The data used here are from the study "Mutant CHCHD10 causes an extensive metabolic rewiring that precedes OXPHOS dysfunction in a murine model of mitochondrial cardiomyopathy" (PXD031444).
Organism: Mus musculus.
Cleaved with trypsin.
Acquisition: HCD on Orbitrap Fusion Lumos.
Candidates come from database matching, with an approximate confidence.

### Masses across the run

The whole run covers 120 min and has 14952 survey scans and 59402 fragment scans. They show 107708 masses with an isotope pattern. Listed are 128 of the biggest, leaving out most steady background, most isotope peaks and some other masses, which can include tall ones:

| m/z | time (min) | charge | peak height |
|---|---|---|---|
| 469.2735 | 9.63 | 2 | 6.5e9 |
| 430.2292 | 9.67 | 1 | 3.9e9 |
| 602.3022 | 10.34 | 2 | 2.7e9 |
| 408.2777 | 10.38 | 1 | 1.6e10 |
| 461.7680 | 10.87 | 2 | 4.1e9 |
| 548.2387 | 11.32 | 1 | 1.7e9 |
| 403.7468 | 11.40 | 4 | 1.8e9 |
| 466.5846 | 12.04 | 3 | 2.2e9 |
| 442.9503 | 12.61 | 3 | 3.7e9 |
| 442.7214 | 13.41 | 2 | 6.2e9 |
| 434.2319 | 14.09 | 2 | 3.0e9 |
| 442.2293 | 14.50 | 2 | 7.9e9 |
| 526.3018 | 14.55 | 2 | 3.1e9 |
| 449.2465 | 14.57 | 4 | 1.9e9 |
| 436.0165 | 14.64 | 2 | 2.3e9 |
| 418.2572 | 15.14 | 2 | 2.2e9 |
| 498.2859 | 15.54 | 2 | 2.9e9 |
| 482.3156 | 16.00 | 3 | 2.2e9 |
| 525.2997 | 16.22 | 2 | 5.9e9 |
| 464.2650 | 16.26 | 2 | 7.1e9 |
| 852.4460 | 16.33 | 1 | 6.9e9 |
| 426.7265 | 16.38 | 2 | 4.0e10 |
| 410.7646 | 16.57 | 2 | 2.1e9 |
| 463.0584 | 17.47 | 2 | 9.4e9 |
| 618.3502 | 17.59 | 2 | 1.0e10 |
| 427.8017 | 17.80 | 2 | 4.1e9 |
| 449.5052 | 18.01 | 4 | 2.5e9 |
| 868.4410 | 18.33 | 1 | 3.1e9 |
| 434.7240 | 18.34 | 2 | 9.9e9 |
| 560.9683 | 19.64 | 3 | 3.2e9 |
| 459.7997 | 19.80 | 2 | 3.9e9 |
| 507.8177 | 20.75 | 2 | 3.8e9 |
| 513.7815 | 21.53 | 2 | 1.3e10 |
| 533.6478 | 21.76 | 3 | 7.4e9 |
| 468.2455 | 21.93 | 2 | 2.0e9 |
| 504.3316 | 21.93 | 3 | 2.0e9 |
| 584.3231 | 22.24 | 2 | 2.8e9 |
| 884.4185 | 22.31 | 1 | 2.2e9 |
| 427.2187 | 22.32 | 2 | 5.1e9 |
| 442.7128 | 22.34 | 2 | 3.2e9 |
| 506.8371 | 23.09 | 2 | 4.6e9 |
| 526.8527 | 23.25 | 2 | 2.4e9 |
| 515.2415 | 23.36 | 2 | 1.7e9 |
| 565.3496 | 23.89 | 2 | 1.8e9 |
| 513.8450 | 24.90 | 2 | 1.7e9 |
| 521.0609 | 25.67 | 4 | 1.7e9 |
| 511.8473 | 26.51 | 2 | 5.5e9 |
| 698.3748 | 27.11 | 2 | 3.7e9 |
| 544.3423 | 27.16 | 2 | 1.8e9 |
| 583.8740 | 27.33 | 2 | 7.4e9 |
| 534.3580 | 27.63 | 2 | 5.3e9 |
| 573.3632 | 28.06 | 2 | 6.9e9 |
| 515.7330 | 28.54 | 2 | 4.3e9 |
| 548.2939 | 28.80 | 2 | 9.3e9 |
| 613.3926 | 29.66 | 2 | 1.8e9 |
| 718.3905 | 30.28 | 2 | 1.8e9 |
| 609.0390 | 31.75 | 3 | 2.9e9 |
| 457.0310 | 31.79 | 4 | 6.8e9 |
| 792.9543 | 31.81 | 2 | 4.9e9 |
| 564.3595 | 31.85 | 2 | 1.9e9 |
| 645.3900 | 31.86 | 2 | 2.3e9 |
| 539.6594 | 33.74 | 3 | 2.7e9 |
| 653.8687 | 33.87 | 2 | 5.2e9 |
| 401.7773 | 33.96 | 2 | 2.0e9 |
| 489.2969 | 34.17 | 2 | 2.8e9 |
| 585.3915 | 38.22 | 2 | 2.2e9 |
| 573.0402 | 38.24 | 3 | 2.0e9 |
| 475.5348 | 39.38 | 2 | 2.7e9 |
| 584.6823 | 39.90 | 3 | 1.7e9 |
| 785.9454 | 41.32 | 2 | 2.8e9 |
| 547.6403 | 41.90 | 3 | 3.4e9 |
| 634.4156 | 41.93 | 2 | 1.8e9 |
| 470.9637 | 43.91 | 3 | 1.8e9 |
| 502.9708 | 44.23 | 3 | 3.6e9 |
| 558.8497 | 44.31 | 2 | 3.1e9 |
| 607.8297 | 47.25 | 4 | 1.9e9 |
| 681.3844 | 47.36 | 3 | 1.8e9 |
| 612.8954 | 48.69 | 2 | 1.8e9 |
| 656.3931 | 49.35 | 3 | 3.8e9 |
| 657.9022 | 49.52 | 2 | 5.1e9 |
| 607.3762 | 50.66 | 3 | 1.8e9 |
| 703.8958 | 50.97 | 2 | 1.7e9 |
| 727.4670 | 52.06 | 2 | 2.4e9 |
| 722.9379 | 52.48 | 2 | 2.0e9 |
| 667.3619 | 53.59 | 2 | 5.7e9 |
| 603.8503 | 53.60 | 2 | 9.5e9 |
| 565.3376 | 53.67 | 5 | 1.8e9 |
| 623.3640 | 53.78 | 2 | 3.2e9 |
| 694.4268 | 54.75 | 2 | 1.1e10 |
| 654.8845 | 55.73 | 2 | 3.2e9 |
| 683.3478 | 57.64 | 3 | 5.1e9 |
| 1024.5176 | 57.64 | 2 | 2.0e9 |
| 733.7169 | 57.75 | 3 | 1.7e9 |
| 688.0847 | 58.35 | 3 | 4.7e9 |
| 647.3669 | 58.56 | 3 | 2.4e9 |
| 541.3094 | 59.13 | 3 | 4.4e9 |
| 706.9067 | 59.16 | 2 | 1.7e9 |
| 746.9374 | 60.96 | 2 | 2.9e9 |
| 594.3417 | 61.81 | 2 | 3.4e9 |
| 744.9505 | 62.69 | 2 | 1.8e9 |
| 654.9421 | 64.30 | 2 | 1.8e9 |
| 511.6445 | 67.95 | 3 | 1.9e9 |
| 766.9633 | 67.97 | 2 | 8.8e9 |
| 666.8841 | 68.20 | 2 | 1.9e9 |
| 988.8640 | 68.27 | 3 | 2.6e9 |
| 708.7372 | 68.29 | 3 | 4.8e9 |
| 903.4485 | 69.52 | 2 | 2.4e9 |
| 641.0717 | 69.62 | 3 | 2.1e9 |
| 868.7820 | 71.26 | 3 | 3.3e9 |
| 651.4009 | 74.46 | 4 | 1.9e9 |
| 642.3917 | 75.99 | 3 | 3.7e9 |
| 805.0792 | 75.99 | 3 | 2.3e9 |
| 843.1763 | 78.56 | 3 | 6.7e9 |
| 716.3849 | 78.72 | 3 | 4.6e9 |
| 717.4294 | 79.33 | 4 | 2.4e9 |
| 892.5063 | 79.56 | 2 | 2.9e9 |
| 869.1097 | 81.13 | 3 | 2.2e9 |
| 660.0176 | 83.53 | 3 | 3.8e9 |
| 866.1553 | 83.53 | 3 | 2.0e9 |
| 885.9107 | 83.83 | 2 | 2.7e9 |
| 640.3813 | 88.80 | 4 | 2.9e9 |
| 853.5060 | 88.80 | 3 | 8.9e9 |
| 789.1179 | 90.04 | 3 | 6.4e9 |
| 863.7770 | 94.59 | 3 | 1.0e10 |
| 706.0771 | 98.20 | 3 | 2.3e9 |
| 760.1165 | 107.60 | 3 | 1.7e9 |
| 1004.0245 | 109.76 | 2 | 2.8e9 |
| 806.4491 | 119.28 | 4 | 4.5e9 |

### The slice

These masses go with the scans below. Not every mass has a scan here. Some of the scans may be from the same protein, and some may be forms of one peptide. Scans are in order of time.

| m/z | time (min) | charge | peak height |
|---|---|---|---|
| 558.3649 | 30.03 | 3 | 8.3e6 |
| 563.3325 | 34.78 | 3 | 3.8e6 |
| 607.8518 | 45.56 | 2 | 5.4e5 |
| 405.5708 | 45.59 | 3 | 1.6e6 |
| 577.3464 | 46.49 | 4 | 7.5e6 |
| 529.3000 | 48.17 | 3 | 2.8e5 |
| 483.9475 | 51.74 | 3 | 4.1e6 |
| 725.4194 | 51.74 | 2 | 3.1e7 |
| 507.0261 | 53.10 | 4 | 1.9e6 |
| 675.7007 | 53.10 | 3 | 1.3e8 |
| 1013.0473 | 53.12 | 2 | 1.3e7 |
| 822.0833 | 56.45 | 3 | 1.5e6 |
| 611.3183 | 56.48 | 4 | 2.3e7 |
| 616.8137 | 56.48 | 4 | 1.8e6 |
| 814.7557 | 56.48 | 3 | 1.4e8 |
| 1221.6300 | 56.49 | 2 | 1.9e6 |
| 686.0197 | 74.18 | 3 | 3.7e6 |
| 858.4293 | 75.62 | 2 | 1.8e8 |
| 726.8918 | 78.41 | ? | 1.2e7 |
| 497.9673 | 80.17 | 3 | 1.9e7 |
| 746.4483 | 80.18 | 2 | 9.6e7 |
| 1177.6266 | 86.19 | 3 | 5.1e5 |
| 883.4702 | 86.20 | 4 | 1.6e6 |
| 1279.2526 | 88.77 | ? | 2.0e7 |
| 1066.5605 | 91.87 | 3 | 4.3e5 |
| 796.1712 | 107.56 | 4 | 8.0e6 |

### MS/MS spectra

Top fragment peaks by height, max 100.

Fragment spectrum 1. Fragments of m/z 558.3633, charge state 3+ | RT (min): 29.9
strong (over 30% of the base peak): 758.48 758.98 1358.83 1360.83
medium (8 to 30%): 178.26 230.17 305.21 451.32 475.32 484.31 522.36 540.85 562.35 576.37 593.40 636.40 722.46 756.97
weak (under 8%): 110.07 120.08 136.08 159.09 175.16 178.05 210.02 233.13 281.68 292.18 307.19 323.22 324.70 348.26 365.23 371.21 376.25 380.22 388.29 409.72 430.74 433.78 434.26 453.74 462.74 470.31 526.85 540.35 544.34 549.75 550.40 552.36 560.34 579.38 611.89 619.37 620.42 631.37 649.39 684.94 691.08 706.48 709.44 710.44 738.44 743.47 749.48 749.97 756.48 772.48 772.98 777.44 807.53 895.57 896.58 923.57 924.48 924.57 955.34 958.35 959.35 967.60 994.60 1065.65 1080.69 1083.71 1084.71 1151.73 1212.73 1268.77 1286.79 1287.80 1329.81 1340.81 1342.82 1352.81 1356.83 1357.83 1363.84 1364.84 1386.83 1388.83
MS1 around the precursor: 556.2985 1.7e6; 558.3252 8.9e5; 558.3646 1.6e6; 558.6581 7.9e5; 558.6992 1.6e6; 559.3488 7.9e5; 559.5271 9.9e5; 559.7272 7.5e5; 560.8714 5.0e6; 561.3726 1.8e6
Peptide call: (tmtpro)-EK(tmtpro)TIAAK(tmtpro) (confidence 99%)
Protein: Lon protease homolog, mitochondrial (Lonp1, Q8CGK3)
Fragment annotation: 451.32 (y1); 522.36 (y2); 593.40 (y3); 706.48 (y4); 807.53 (y5); 620.42 (y6²⁺); 434.26 (b1); 433.78 (b2²⁺); 967.60 (b3); 484.31 (b3²⁺); 1080.69 (b4); 540.85 (b4²⁺); 1151.73 (b5); 576.37 (b5²⁺); 611.89 (b6²⁺); 552.36 (precursor-H2O³⁺); 305.21 (cleaved tag)
Probably co-isolated: (tmtpro)-AVSSQM(ox)IGQK(tmtpro) (3+, m/z 558.32): 475.32 (b2); 562.35 (b3); 579.38 (y2); 636.40 (y3); 649.39 (b4); 777.44 (b5); 924.48 (b6)

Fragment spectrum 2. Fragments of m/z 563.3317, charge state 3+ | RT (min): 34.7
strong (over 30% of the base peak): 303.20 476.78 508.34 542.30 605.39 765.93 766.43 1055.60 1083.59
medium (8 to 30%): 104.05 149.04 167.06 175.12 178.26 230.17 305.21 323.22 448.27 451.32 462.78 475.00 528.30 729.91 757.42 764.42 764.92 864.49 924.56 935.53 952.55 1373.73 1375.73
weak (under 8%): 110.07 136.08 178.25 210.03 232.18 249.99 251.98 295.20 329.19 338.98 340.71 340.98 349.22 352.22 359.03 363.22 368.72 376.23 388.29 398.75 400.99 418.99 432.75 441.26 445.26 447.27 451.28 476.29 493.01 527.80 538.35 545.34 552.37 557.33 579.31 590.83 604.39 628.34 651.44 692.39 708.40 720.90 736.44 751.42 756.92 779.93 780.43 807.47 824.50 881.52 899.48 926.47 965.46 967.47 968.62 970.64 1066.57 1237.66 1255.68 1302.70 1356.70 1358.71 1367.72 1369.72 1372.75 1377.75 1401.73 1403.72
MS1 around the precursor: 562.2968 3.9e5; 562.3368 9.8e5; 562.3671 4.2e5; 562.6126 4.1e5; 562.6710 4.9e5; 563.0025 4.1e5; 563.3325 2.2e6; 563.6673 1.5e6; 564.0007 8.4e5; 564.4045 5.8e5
Peptide call: (tmtpro)-RTYVGAMPGK(tmtpro) (confidence 99%)
Protein: Lon protease homolog, mitochondrial (Lonp1, Q8CGK3)
Fragment annotation: 451.32 (y1); 508.34 (y2); 605.39 (y3); 303.20 (y3²⁺); 736.44 (y4); 368.72 (y4²⁺); 807.47 (y5); 864.49 (y6); 432.75 (y6²⁺); 363.22 (b3²⁺); 824.50 (b4); 881.52 (b5); 441.26 (b5²⁺); 952.55 (b6); 476.78 (b6²⁺); 1083.59 (b7); 542.30 (b7²⁺); 590.83 (b8²⁺); 545.34 (b2-NH3); 708.40 (b3-NH3); 935.53 (b6-NH3); 1066.57 (b7-NH3); 924.56 (a6); 1055.60 (a7); 557.33 (precursor-H2O³⁺); 104.05 (imm(M)); 136.08 (imm(Y)); 305.21 (cleaved tag)

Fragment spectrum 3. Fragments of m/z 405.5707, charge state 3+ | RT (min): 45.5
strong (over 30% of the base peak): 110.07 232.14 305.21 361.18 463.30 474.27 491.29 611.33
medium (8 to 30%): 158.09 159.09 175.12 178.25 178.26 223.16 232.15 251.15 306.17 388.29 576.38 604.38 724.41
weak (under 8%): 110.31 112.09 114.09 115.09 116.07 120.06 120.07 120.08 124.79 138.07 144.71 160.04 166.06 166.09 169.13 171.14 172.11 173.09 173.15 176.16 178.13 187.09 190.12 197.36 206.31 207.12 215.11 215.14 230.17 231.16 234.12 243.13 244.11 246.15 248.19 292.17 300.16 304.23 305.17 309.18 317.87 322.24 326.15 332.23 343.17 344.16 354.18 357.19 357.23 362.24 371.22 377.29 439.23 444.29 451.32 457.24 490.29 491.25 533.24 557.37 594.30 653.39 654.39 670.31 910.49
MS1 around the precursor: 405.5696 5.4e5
Peptide call: (tmtpro)-WIHIEGR (confidence 99%)
Protein: Ketohexokinase (Khk, P97328)
Fragment annotation: 175.12 (y1); 232.14 (y2); 361.18 (y3); 474.27 (y4); 611.33 (y5); 306.17 (y5²⁺); 724.41 (y6); 491.29 (b1); 604.38 (b2); 371.22 (b3²⁺); 158.09 (y1-NH3); 215.11 (y2-NH3); 343.17 (y3-H2O); 344.16 (y3-NH3); 457.24 (y4-NH3); 594.30 (y5-NH3); 463.30 (a1); 576.38 (a2); 215.14 (int IE-CO); 223.16 (int IH-CO); 243.13 (int IE); 251.15 (int IH); 300.16 (int IEG); 110.07 (imm(H)); 112.09 (imm(R-NH3)); 159.09 (imm(W)); 305.21 (cleaved tag)

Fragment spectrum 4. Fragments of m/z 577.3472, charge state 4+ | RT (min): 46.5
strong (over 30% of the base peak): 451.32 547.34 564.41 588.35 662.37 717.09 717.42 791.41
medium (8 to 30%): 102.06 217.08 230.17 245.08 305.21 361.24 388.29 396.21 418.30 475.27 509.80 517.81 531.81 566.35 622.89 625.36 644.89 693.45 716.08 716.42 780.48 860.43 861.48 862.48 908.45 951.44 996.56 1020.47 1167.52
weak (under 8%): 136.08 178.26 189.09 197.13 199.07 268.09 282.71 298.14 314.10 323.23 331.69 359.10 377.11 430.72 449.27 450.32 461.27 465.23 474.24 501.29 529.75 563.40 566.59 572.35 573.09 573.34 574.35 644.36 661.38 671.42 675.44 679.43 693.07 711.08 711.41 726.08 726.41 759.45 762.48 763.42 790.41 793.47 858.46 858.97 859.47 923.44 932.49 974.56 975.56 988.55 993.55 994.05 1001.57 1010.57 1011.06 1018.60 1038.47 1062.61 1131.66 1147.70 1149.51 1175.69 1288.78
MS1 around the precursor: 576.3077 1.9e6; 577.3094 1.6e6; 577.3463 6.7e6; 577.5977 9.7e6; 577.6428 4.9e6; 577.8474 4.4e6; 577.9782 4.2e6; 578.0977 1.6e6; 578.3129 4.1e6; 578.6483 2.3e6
Peptide call: (tmtpro)-RAGVTC(cam)IILPAENRK(tmtpro) (confidence 99%)
Protein: Lon protease homolog, mitochondrial (Lonp1, Q8CGK3)
Fragment annotation: 451.32 (y1); 361.24 (y3²⁺); 1018.60 (y6); 509.80 (y6²⁺); 566.35 (y7²⁺); 622.89 (y8²⁺); 679.43 (y9²⁺); 759.45 (y10²⁺); 573.34 (y12³⁺); 475.27 (b6²⁺); 1062.61 (b7); 531.81 (b7²⁺); 1175.69 (b8); 588.35 (b8²⁺); 1288.78 (b9); 644.89 (b9²⁺); 1001.57 (y6-NH3); 501.29 (y6-NH3²⁺); 572.35 (b3-NH3); 671.42 (b4-NH3); 932.49 (b6-NH3); 1147.70 (a8); 573.09 (precursor-NH3⁴⁺); 298.14 (int PAE); 474.24 (int VTC(cam)I); 102.06 (imm(E)); 305.21 (cleaved tag)

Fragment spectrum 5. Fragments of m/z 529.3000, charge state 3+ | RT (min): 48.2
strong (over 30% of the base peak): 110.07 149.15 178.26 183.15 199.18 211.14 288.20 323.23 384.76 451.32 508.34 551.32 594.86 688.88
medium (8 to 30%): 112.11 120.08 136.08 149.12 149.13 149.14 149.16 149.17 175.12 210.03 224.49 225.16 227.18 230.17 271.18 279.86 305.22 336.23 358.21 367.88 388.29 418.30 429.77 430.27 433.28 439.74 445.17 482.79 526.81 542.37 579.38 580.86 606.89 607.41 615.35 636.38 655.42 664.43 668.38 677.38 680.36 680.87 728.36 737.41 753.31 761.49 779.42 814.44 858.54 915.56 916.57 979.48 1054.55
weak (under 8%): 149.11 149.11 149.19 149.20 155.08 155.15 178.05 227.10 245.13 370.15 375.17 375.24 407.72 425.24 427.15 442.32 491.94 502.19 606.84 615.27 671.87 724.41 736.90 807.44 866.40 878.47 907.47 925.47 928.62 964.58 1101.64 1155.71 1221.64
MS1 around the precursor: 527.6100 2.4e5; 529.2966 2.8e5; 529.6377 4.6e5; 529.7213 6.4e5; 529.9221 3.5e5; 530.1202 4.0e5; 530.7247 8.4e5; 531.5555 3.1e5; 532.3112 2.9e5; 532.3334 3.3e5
Peptide call: ILC(cam)FHGPPGVGK(tmtpro) (confidence 99%)
Protein: Lon protease homolog, mitochondrial (Lonp1, Q8CGK3)
Fragment annotation: 451.32 (y1); 508.34 (y2); 607.41 (y3); 664.43 (y4); 761.49 (y5); 858.54 (y6); 429.77 (y6²⁺); 915.56 (y7); 526.81 (y8²⁺); 680.36 (y10²⁺); 736.90 (y11²⁺); 227.18 (b2); 728.36 (b6); 979.48 (b9); 199.18 (a2); 445.17 (int C(cam)FH); 502.19 (int C(cam)FHG); 110.07 (imm(H)); 120.08 (imm(F)); 305.22 (cleaved tag); 680.87 (y10²⁺ M+1); 737.41 (y11²⁺ M+1); 916.57 (y7 M+1)

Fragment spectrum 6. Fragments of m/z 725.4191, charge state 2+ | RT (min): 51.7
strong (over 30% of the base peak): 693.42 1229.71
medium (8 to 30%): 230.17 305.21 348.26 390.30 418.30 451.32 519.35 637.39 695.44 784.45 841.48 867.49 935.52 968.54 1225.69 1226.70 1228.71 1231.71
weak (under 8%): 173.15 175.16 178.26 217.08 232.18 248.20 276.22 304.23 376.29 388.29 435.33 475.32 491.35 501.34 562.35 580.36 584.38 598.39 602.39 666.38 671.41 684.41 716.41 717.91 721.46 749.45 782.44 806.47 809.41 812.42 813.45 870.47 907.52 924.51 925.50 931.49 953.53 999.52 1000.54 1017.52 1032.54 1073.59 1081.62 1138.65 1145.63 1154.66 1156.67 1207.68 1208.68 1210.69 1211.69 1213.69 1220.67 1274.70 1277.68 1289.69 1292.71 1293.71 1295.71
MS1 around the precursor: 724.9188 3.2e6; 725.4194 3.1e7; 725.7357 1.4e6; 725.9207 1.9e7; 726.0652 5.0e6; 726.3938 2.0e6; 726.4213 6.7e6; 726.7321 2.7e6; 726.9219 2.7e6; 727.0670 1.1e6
Peptide call: (tmtpro)-LTGFM(ox)EK(tmtpro) (confidence 95%)
Protein: StAR-related lipid transfer protein 8 (Stard8, Q8K031)
Fragment annotation: 451.32 (y1); 580.36 (y2); 931.49 (y5); 1032.54 (y6); 418.30 (b1); 519.35 (b2); 870.47 (b5); 999.52 (b6); 562.35 (y2-H2O); 867.49 (y5-CH4SO); 968.54 (y6-CH4SO); 501.34 (b2-H2O); 806.47 (b5-CH4SO); 935.52 (b6-CH4SO); 390.30 (a1); 491.35 (a2); 693.42 (precursor-CH4SO²⁺); 716.41 (precursor-H2O²⁺); 305.21 (cleaved tag)

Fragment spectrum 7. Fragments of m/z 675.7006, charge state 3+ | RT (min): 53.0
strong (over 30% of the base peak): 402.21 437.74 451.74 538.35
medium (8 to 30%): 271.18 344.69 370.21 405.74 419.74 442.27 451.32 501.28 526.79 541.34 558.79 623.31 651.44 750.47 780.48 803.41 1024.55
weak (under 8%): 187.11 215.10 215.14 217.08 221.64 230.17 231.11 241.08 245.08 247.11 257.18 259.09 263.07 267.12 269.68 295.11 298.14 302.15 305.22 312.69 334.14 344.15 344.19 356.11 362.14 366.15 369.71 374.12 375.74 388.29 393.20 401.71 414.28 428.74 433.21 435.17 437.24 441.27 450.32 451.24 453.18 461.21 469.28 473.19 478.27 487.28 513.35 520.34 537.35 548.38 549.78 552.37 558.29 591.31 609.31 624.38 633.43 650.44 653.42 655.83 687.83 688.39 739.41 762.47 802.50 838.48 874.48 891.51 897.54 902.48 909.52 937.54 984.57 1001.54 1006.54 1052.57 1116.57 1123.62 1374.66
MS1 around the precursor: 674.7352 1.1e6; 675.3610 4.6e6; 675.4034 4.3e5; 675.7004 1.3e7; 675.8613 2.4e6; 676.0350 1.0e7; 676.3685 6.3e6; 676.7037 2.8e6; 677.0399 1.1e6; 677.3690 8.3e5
Peptide call: (tmtpro)-HVM(ox)DVVDEELSK(tmtpro) (confidence 99%)
Protein: Lon protease homolog, mitochondrial (Lonp1, Q8CGK3)
Fragment annotation: 451.32 (y1); 538.35 (y2); 269.68 (y2²⁺); 651.44 (y3); 780.48 (y4); 909.52 (y5); 1024.55 (y6); 1123.62 (y7); 442.27 (b1); 221.64 (b1²⁺); 541.34 (b2); 271.18 (b2²⁺); 344.69 (b3²⁺); 803.41 (b4); 402.21 (b4²⁺); 902.48 (b5); 451.74 (b5²⁺); 1001.54 (b6); 501.28 (b6²⁺); 1116.57 (b7); 558.79 (b7²⁺); 623.31 (b8²⁺); 1374.66 (b9); 687.83 (b9²⁺); 520.34 (y2-H2O); 633.43 (y3-H2O); 762.47 (y4-H2O); 891.51 (y5-H2O); 1006.54 (y6-H2O); 624.38 (b3-CH4SO); 739.41 (b4-CH4SO); 393.20 (b4-H2O²⁺); 838.48 (b5-CH4SO); 937.54 (b6-CH4SO); 1052.57 (b7-CH4SO); 549.78 (b7-H2O²⁺); 414.28 (a1); 513.35 (a2); 874.48 (a5); 187.11 (int DV-CO); 215.10 (int DV); 217.08 (int DE-CO); 241.08 (int EE-H2O); 245.08 (int DE); 247.11 (int VM(ox)); 259.09 (int EE); 263.07 (int M(ox)D); 344.15 (int VDE); 356.11 (int DEE-H2O); 362.14 (int VM(ox)D); 374.12 (int DEE); 461.21 (int VM(ox)DV); 473.19 (int VDEE); 305.22 (cleaved tag)

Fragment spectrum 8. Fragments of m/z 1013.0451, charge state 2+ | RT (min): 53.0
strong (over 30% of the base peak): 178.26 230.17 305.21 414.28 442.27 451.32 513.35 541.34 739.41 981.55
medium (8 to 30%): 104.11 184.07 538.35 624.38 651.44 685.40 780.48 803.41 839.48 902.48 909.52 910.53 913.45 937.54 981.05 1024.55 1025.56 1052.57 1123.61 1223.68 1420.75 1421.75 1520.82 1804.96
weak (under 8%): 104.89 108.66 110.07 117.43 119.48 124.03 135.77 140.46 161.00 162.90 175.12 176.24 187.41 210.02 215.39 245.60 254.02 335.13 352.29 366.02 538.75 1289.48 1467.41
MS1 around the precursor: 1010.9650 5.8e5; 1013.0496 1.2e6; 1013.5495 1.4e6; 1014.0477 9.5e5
Same neutral mass as scan 7, at another charge and at about the same time. Recurring here: scan 7's b5, y1, y2, y3, y4, y5, y6 and y7.
Peptide call: (tmtpro)-HVM(ox)DVVDEELSK(tmtpro) (confidence 99%)
Protein: Lon protease homolog, mitochondrial (Lonp1, Q8CGK3)
Fragment annotation: 451.32 (y1); 538.35 (y2); 651.44 (y3); 780.48 (y4); 909.52 (y5); 1024.55 (y6); 1123.61 (y7); 442.27 (b1); 541.34 (b2); 803.41 (b4); 902.48 (b5); 1420.75 (y10-CH4SO); 624.38 (b3-CH4SO); 739.41 (b4-CH4SO); 937.54 (b6-CH4SO); 1052.57 (b7-CH4SO); 414.28 (a1); 513.35 (a2); 981.05 (precursor-CH4SO²⁺); 110.07 (imm(H)); 305.21 (cleaved tag); 910.53 (y5 M+1); 1025.56 (y6 M+1); 1421.75 (y10-CH4SO M+1)

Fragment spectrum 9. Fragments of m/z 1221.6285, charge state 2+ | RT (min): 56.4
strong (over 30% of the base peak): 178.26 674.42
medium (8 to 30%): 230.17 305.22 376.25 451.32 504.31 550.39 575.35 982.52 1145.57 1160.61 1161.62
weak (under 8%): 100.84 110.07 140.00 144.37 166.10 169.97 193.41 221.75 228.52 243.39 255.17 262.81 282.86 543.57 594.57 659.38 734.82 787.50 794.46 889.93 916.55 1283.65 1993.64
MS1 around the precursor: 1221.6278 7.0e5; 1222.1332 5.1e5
Peptide call: (tmtpro)-AQAVLEEDHYGMEDVK(tmtpro) (confidence 99%)
Protein: Lon protease homolog, mitochondrial (Lonp1, Q8CGK3)
Fragment annotation: 451.32 (y1); 550.39 (y2); 794.46 (y4); 982.52 (y6); 376.25 (b1); 504.31 (b2); 575.35 (b3); 674.42 (b4); 787.50 (b5); 916.55 (b6); 1160.61 (b8); 110.07 (imm(H)); 305.22 (cleaved tag); 1161.62 (b8 M+1)

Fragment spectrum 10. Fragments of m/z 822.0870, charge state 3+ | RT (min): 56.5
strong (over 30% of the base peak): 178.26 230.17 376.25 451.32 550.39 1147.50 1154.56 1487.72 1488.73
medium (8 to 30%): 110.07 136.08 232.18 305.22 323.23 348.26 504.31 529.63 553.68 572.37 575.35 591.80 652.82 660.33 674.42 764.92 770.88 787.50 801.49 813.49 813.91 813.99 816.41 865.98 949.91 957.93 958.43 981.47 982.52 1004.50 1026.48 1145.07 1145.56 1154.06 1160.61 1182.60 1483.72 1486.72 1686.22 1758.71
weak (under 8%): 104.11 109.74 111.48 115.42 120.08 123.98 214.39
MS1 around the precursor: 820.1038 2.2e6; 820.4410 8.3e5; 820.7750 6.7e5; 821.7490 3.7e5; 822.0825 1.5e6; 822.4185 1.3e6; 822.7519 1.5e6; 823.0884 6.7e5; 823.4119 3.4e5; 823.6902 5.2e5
Compared with scan 9, the neutral mass is about 22.00 Da heavier. Shared peaks include that scan's b1, b2, b3, b4, b5, y1, y2 and y6. Shifted by that mass: scan 9's b8 to 1182.60.
Peptide call: (tmtpro)-AQAVLEEDHYGMEDVK(tmtpro), carrying a sodium ion in place of a proton (+21.982 Da) at an undetermined site (confidence 90%)
Protein: Lon protease homolog, mitochondrial (Lonp1, Q8CGK3)
Fragment annotation: 451.32 (y1); 550.39 (y2); 982.52 (y6); 376.25 (b1); 504.31 (b2); 575.35 (b3); 674.42 (b4); 787.50 (b5); 1182.60 (b8); 660.33 (b9²⁺); 957.93 (b14²⁺); 348.26 (a1); 816.41 (precursor-NH3³⁺); 110.07 (imm(H)); 136.08 (imm(Y)); 305.22 (cleaved tag); 958.43 (b14²⁺ M+1)

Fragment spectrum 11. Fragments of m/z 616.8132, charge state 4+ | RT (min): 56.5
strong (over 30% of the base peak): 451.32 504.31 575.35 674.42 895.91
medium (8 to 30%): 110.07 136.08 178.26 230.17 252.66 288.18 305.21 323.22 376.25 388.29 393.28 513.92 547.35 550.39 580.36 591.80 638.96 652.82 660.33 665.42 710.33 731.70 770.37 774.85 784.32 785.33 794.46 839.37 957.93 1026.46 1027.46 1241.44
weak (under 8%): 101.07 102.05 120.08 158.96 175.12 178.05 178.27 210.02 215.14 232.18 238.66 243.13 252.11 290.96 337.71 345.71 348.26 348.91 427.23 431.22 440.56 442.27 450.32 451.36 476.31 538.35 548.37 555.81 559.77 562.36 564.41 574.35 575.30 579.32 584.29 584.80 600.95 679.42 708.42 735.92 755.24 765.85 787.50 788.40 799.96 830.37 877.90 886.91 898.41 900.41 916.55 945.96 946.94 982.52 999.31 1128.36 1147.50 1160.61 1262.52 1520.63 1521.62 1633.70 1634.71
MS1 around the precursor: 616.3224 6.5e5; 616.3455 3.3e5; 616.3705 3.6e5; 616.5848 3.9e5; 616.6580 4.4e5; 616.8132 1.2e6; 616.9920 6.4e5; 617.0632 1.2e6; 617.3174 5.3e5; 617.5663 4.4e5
Peptide call: unidentified

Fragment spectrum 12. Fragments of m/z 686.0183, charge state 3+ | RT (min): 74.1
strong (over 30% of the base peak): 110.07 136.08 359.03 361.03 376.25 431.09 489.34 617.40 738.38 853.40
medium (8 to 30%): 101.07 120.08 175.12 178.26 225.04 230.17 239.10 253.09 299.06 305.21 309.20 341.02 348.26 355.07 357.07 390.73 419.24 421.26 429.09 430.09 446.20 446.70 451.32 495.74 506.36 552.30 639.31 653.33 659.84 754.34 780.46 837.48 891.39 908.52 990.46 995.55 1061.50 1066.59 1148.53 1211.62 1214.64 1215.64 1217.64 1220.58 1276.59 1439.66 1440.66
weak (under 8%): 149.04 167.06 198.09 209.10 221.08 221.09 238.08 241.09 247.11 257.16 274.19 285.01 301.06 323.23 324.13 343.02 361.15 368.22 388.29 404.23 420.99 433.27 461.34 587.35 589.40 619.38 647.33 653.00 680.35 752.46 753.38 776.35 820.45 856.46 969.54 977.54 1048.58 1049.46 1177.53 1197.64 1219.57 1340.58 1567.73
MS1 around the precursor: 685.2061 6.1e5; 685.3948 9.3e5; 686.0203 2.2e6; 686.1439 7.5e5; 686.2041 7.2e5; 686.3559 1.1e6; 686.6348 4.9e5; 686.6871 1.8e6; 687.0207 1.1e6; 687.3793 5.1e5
Peptide call: (tmtpro)-AIQYGASAHDWMFRV (confidence 99%)
Protein: Branched-chain-amino-acid aminotransferase, mitochondrial (Bcat2, O35855)
Fragment annotation: 274.19 (y2); 421.26 (y3); 552.30 (y4); 738.38 (y5); 853.40 (y6); 990.46 (y7); 495.74 (y7²⁺); 1061.50 (y8); 1148.53 (y9); 1219.57 (y10); 1276.59 (y11); 1439.66 (y12); 1567.73 (y13); 376.25 (b1); 489.34 (b2); 617.40 (b3); 780.46 (b4); 837.48 (b5); 908.52 (b6); 995.55 (b7); 1066.59 (b8); 659.84 (b10²⁺); 257.16 (y2-NH3); 404.23 (y3-NH3); 820.45 (b5-NH3); 977.54 (b7-H2O); 1048.58 (b8-H2O); 348.26 (a1); 461.34 (a2); 589.40 (a3); 752.46 (a4); 680.35 (precursor-NH3³⁺); 209.10 (int AH); 221.09 (int YG); 253.09 (int HD); 324.13 (int AHD); 101.07 (imm(Q)); 110.07 (imm(H)); 120.08 (imm(F)); 136.08 (imm(Y)); 305.21 (cleaved tag); 1440.66 (y12 M+1)

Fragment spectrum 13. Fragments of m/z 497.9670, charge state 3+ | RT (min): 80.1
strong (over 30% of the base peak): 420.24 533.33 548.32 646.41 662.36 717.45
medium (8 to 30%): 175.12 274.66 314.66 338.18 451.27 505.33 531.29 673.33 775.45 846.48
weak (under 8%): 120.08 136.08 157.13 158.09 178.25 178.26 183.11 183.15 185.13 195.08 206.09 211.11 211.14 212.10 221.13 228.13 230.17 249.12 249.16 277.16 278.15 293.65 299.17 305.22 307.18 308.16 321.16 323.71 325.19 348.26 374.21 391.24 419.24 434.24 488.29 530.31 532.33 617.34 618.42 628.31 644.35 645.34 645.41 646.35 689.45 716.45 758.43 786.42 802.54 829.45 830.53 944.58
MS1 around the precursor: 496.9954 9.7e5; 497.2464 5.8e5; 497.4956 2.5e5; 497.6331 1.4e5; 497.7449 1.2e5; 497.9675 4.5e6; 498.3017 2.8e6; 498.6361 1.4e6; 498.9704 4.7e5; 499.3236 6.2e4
Peptide call: (tmtpro)-DIIALNPLYR (confidence 99%)
Protein: Lon protease homolog, mitochondrial (Lonp1, Q8CGK3)
Fragment annotation: 175.12 (y1); 338.18 (y2); 451.27 (y3); 548.32 (y4); 274.66 (y4²⁺); 662.36 (y5); 775.45 (y6); 846.48 (y7); 420.24 (b1); 533.33 (b2); 646.41 (b3); 717.45 (b4); 830.53 (b5); 944.58 (b6); 158.09 (y1-NH3); 321.16 (y2-NH3); 434.24 (y3-NH3); 530.31 (y4-H2O); 531.29 (y4-NH3); 645.34 (y5-NH3); 758.43 (y6-NH3); 829.45 (y7-NH3); 505.33 (a2); 618.42 (a3); 689.45 (a4); 802.54 (a5); 157.13 (int IA-CO); 183.15 (int PL-CO); 185.13 (int IA); 211.14 (int PL); 212.10 (int NP); 228.13 (int LN); 249.16 (int LY-CO); 277.16 (int LY); 299.17 (int ALN); 325.19 (int LNP); 374.21 (int PLY); 136.08 (imm(Y)); 305.22 (cleaved tag)

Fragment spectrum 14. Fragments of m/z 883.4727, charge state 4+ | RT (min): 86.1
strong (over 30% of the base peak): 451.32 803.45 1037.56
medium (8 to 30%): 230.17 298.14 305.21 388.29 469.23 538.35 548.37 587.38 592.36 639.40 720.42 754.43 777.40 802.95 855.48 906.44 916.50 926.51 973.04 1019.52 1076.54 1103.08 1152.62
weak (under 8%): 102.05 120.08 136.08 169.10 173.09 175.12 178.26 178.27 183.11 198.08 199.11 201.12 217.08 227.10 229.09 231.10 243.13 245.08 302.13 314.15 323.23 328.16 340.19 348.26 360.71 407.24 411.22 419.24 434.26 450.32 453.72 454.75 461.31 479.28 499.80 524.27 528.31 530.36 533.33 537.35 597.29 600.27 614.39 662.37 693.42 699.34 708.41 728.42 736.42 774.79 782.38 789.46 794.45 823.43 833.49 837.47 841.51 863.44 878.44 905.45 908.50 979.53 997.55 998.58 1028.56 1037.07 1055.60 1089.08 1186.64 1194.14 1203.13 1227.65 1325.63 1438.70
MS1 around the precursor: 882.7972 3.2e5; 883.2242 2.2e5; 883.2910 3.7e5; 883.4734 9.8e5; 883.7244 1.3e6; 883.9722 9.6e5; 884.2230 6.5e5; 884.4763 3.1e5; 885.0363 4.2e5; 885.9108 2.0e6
Peptide call: (tmtpro)-EVEDELGPK(tmtpro)PQ(deam)LEMVTEAATDTSK(tmtpro) (confidence 95%)
Protein: Lon protease homolog, mitochondrial (Lonp1, Q8CGK3)
Fragment annotation: 451.32 (y1); 538.35 (y2); 639.40 (y3); 754.43 (y4); 855.48 (y5); 926.51 (y6); 997.55 (y7); 1227.65 (y9); 434.26 (b1); 533.33 (b2); 662.37 (b3); 777.40 (b4); 906.44 (b5); 1019.52 (b6); 1076.54 (b7); 803.45 (b9²⁺); 916.50 (b11²⁺); 973.04 (b12²⁺); 1037.56 (b13²⁺); 1103.08 (b14²⁺); 1152.62 (b15²⁺); 1203.13 (b16²⁺); 736.42 (y4-H2O); 837.47 (y5-H2O); 419.24 (y5-H2O²⁺); 908.50 (y6-H2O); 454.75 (y6-H2O²⁺); 979.53 (y7-H2O); 794.45 (b9-H2O²⁺); 1028.56 (b13-H2O²⁺); 1194.14 (b16-H2O²⁺); 878.44 (a5); 173.09 (int AT); 183.11 (int VT-H2O); 199.11 (int PQ(deam)-CO); 201.12 (int VT); 217.08 (int TD); 227.10 (int PQ(deam)); 231.10 (int TE); 243.13 (int EL); 245.08 (int ED); 302.13 (int TEA); 340.19 (int PQ(deam)L); 469.23 (int PQ(deam)LE); 530.36 (int PK(tmtpro)); 587.38 (int GPK(tmtpro)); 600.27 (int PQ(deam)LEM); 699.34 (int PQ(deam)LEMV); 998.58 (int PK(tmtpro)PQ(deam)LE); 102.05 (imm(E)); 305.21 (cleaved tag)

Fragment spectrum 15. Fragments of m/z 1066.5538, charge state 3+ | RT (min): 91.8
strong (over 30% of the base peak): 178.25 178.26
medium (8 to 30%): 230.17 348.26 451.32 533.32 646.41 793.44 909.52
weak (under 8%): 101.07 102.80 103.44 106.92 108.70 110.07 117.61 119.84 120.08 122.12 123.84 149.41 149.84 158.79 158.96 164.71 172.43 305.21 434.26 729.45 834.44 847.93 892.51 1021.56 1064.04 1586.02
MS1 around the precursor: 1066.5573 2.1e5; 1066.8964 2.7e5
Peptide call: (tmtpro)-EVLM(ox)VEVENVAHEDFQVTEEVK(tmtpro) (confidence 90%)
Protein: Lon protease homolog, mitochondrial (Lonp1, Q8CGK3)
Fragment annotation: 451.32 (y1); 909.52 (y5); 434.26 (b1); 533.32 (b2); 646.41 (b3); 793.44 (b4); 892.51 (b5); 1021.56 (b6); 729.45 (b4-CH4SO); 101.07 (imm(Q)); 110.07 (imm(H)); 120.08 (imm(F)); 305.21 (cleaved tag)

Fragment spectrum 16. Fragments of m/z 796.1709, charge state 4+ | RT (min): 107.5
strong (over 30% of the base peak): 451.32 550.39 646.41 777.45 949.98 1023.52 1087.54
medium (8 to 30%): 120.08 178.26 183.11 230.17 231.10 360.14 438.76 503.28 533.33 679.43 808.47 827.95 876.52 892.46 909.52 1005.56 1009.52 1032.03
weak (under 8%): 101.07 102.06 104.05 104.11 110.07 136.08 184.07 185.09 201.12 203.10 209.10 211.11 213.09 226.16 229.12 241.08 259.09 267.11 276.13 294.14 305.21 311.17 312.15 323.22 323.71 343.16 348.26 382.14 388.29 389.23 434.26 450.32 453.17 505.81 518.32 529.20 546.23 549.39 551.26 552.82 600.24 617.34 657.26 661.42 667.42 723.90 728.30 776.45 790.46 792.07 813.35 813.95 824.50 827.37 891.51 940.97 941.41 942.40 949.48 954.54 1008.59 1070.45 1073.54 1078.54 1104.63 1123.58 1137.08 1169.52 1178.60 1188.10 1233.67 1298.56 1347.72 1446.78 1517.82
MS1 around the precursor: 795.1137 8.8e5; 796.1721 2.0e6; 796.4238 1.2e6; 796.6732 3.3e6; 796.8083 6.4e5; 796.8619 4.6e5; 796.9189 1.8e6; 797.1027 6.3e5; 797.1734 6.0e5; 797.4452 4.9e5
Against scan 15, the neutral mass is about 15.99 Da lighter. Shared peaks include scan 15's b1, b2, b3, y1 and y5. Shifted by that mass: scan 15's b4 to 777.45, b5 to 876.52, b6 to 1005.56.
Peptide call: (tmtpro)-EVLMVEVENVAHEDFQVTEEVK(tmtpro) (confidence 99%)
Protein: Lon protease homolog, mitochondrial (Lonp1, Q8CGK3)
Fragment annotation: 451.32 (y1); 226.16 (y1²⁺); 550.39 (y2); 679.43 (y3); 808.47 (y4); 909.52 (y5); 1008.59 (y6); 434.26 (b1); 533.33 (b2); 646.41 (b3); 777.45 (b4); 876.52 (b5); 1005.56 (b6); 1104.63 (b7); 1233.67 (b8); 1347.72 (b9); 1446.78 (b10); 1517.82 (b11); 827.95 (b12²⁺); 892.46 (b13²⁺); 949.98 (b14²⁺); 1023.52 (b15²⁺); 1087.54 (b16²⁺); 1137.08 (b17²⁺); 661.42 (y3-H2O); 790.46 (y4-H2O); 891.51 (y5-H2O); 940.97 (b14-H2O²⁺); 1078.54 (b16-H2O²⁺); 1178.60 (b18-H2O²⁺); 183.11 (int VT-H2O); 201.12 (int VT); 203.10 (int TE-CO); 209.10 (int AH); 211.11 (int VE-H2O); 213.09 (int TE-H2O); 229.12 (int VE); 231.10 (int TE); 241.08 (int EE-H2O); 259.09 (int EE); 267.11 (int HE); 276.13 (int FQ); 343.16 (int VEN); 360.14 (int TEE); 382.14 (int HED); 453.17 (int AHED); 529.20 (int HEDF); 101.07 (imm(Q)); 102.06 (imm(E)); 104.05 (imm(M)); 110.07 (imm(H)); 120.08 (imm(F)); 305.21 (cleaved tag)

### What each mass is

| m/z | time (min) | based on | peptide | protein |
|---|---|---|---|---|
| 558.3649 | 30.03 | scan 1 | (tmtpro)-EK(tmtpro)TIAAK(tmtpro) | Lonp1 |
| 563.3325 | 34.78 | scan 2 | (tmtpro)-RTYVGAMPGK(tmtpro) | Lonp1 |
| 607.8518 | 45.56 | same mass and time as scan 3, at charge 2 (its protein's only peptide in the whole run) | (tmtpro)-WIHIEGR | Khk (rests on one peptide) |
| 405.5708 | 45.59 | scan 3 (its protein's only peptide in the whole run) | (tmtpro)-WIHIEGR | Khk (rests on one peptide) |
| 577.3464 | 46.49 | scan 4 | (tmtpro)-RAGVTC(cam)IILPAENRK(tmtpro) | Lonp1 |
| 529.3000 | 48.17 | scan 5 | ILC(cam)FHGPPGVGK(tmtpro) | Lonp1 |
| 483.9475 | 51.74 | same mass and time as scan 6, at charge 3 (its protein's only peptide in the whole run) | (tmtpro)-LTGFM(ox)EK(tmtpro) | Stard8 (rests on one peptide) |
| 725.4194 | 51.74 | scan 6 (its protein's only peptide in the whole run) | (tmtpro)-LTGFM(ox)EK(tmtpro) | Stard8 (rests on one peptide) |
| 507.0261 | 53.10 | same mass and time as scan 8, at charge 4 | (tmtpro)-HVM(ox)DVVDEELSK(tmtpro) | Lonp1 |
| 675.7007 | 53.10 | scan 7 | (tmtpro)-HVM(ox)DVVDEELSK(tmtpro) | Lonp1 |
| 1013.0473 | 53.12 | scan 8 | (tmtpro)-HVM(ox)DVVDEELSK(tmtpro) | Lonp1 |
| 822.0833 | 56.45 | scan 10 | (tmtpro)-AQAVLEEDHYGMEDVK(tmtpro) plus a sodium ion in place of a proton (+21.982 Da), site not determined | Lonp1 |
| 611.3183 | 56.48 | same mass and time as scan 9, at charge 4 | (tmtpro)-AQAVLEEDHYGMEDVK(tmtpro) | Lonp1 |
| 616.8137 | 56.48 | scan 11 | unknown | - |
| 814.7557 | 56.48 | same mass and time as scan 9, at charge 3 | (tmtpro)-AQAVLEEDHYGMEDVK(tmtpro) | Lonp1 |
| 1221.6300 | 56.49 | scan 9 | (tmtpro)-AQAVLEEDHYGMEDVK(tmtpro) | Lonp1 |
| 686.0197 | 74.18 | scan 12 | (tmtpro)-AIQYGASAHDWMFRV | Bcat2 |
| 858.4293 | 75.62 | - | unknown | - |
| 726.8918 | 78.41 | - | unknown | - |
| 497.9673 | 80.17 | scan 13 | (tmtpro)-DIIALNPLYR | Lonp1 |
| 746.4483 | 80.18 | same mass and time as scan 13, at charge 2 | (tmtpro)-DIIALNPLYR | Lonp1 |
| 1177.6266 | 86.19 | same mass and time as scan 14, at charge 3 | (tmtpro)-EVEDELGPK(tmtpro)PQ(deam)LEMVTEAATDTSK(tmtpro) | Lonp1 |
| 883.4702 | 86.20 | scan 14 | (tmtpro)-EVEDELGPK(tmtpro)PQ(deam)LEMVTEAATDTSK(tmtpro) | Lonp1 |
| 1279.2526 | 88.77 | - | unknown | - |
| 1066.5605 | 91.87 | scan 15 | (tmtpro)-EVLM(ox)VEVENVAHEDFQVTEEVK(tmtpro) | Lonp1 |
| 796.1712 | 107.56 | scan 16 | (tmtpro)-EVLMVEVENVAHEDFQVTEEVK(tmtpro) | Lonp1 |

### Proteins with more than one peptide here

- Scans 1, 2, 4, 5, 7, 8, 9, 10, 13, 14, 15 and 16: 9 peptides of Lon protease homolog, mitochondrial (Lonp1, Q8CGK3). These scans cover residues 234-279, 291-300, 422-433, 472-487, 507-518, 552-561 and 886-907 of its 949 residues.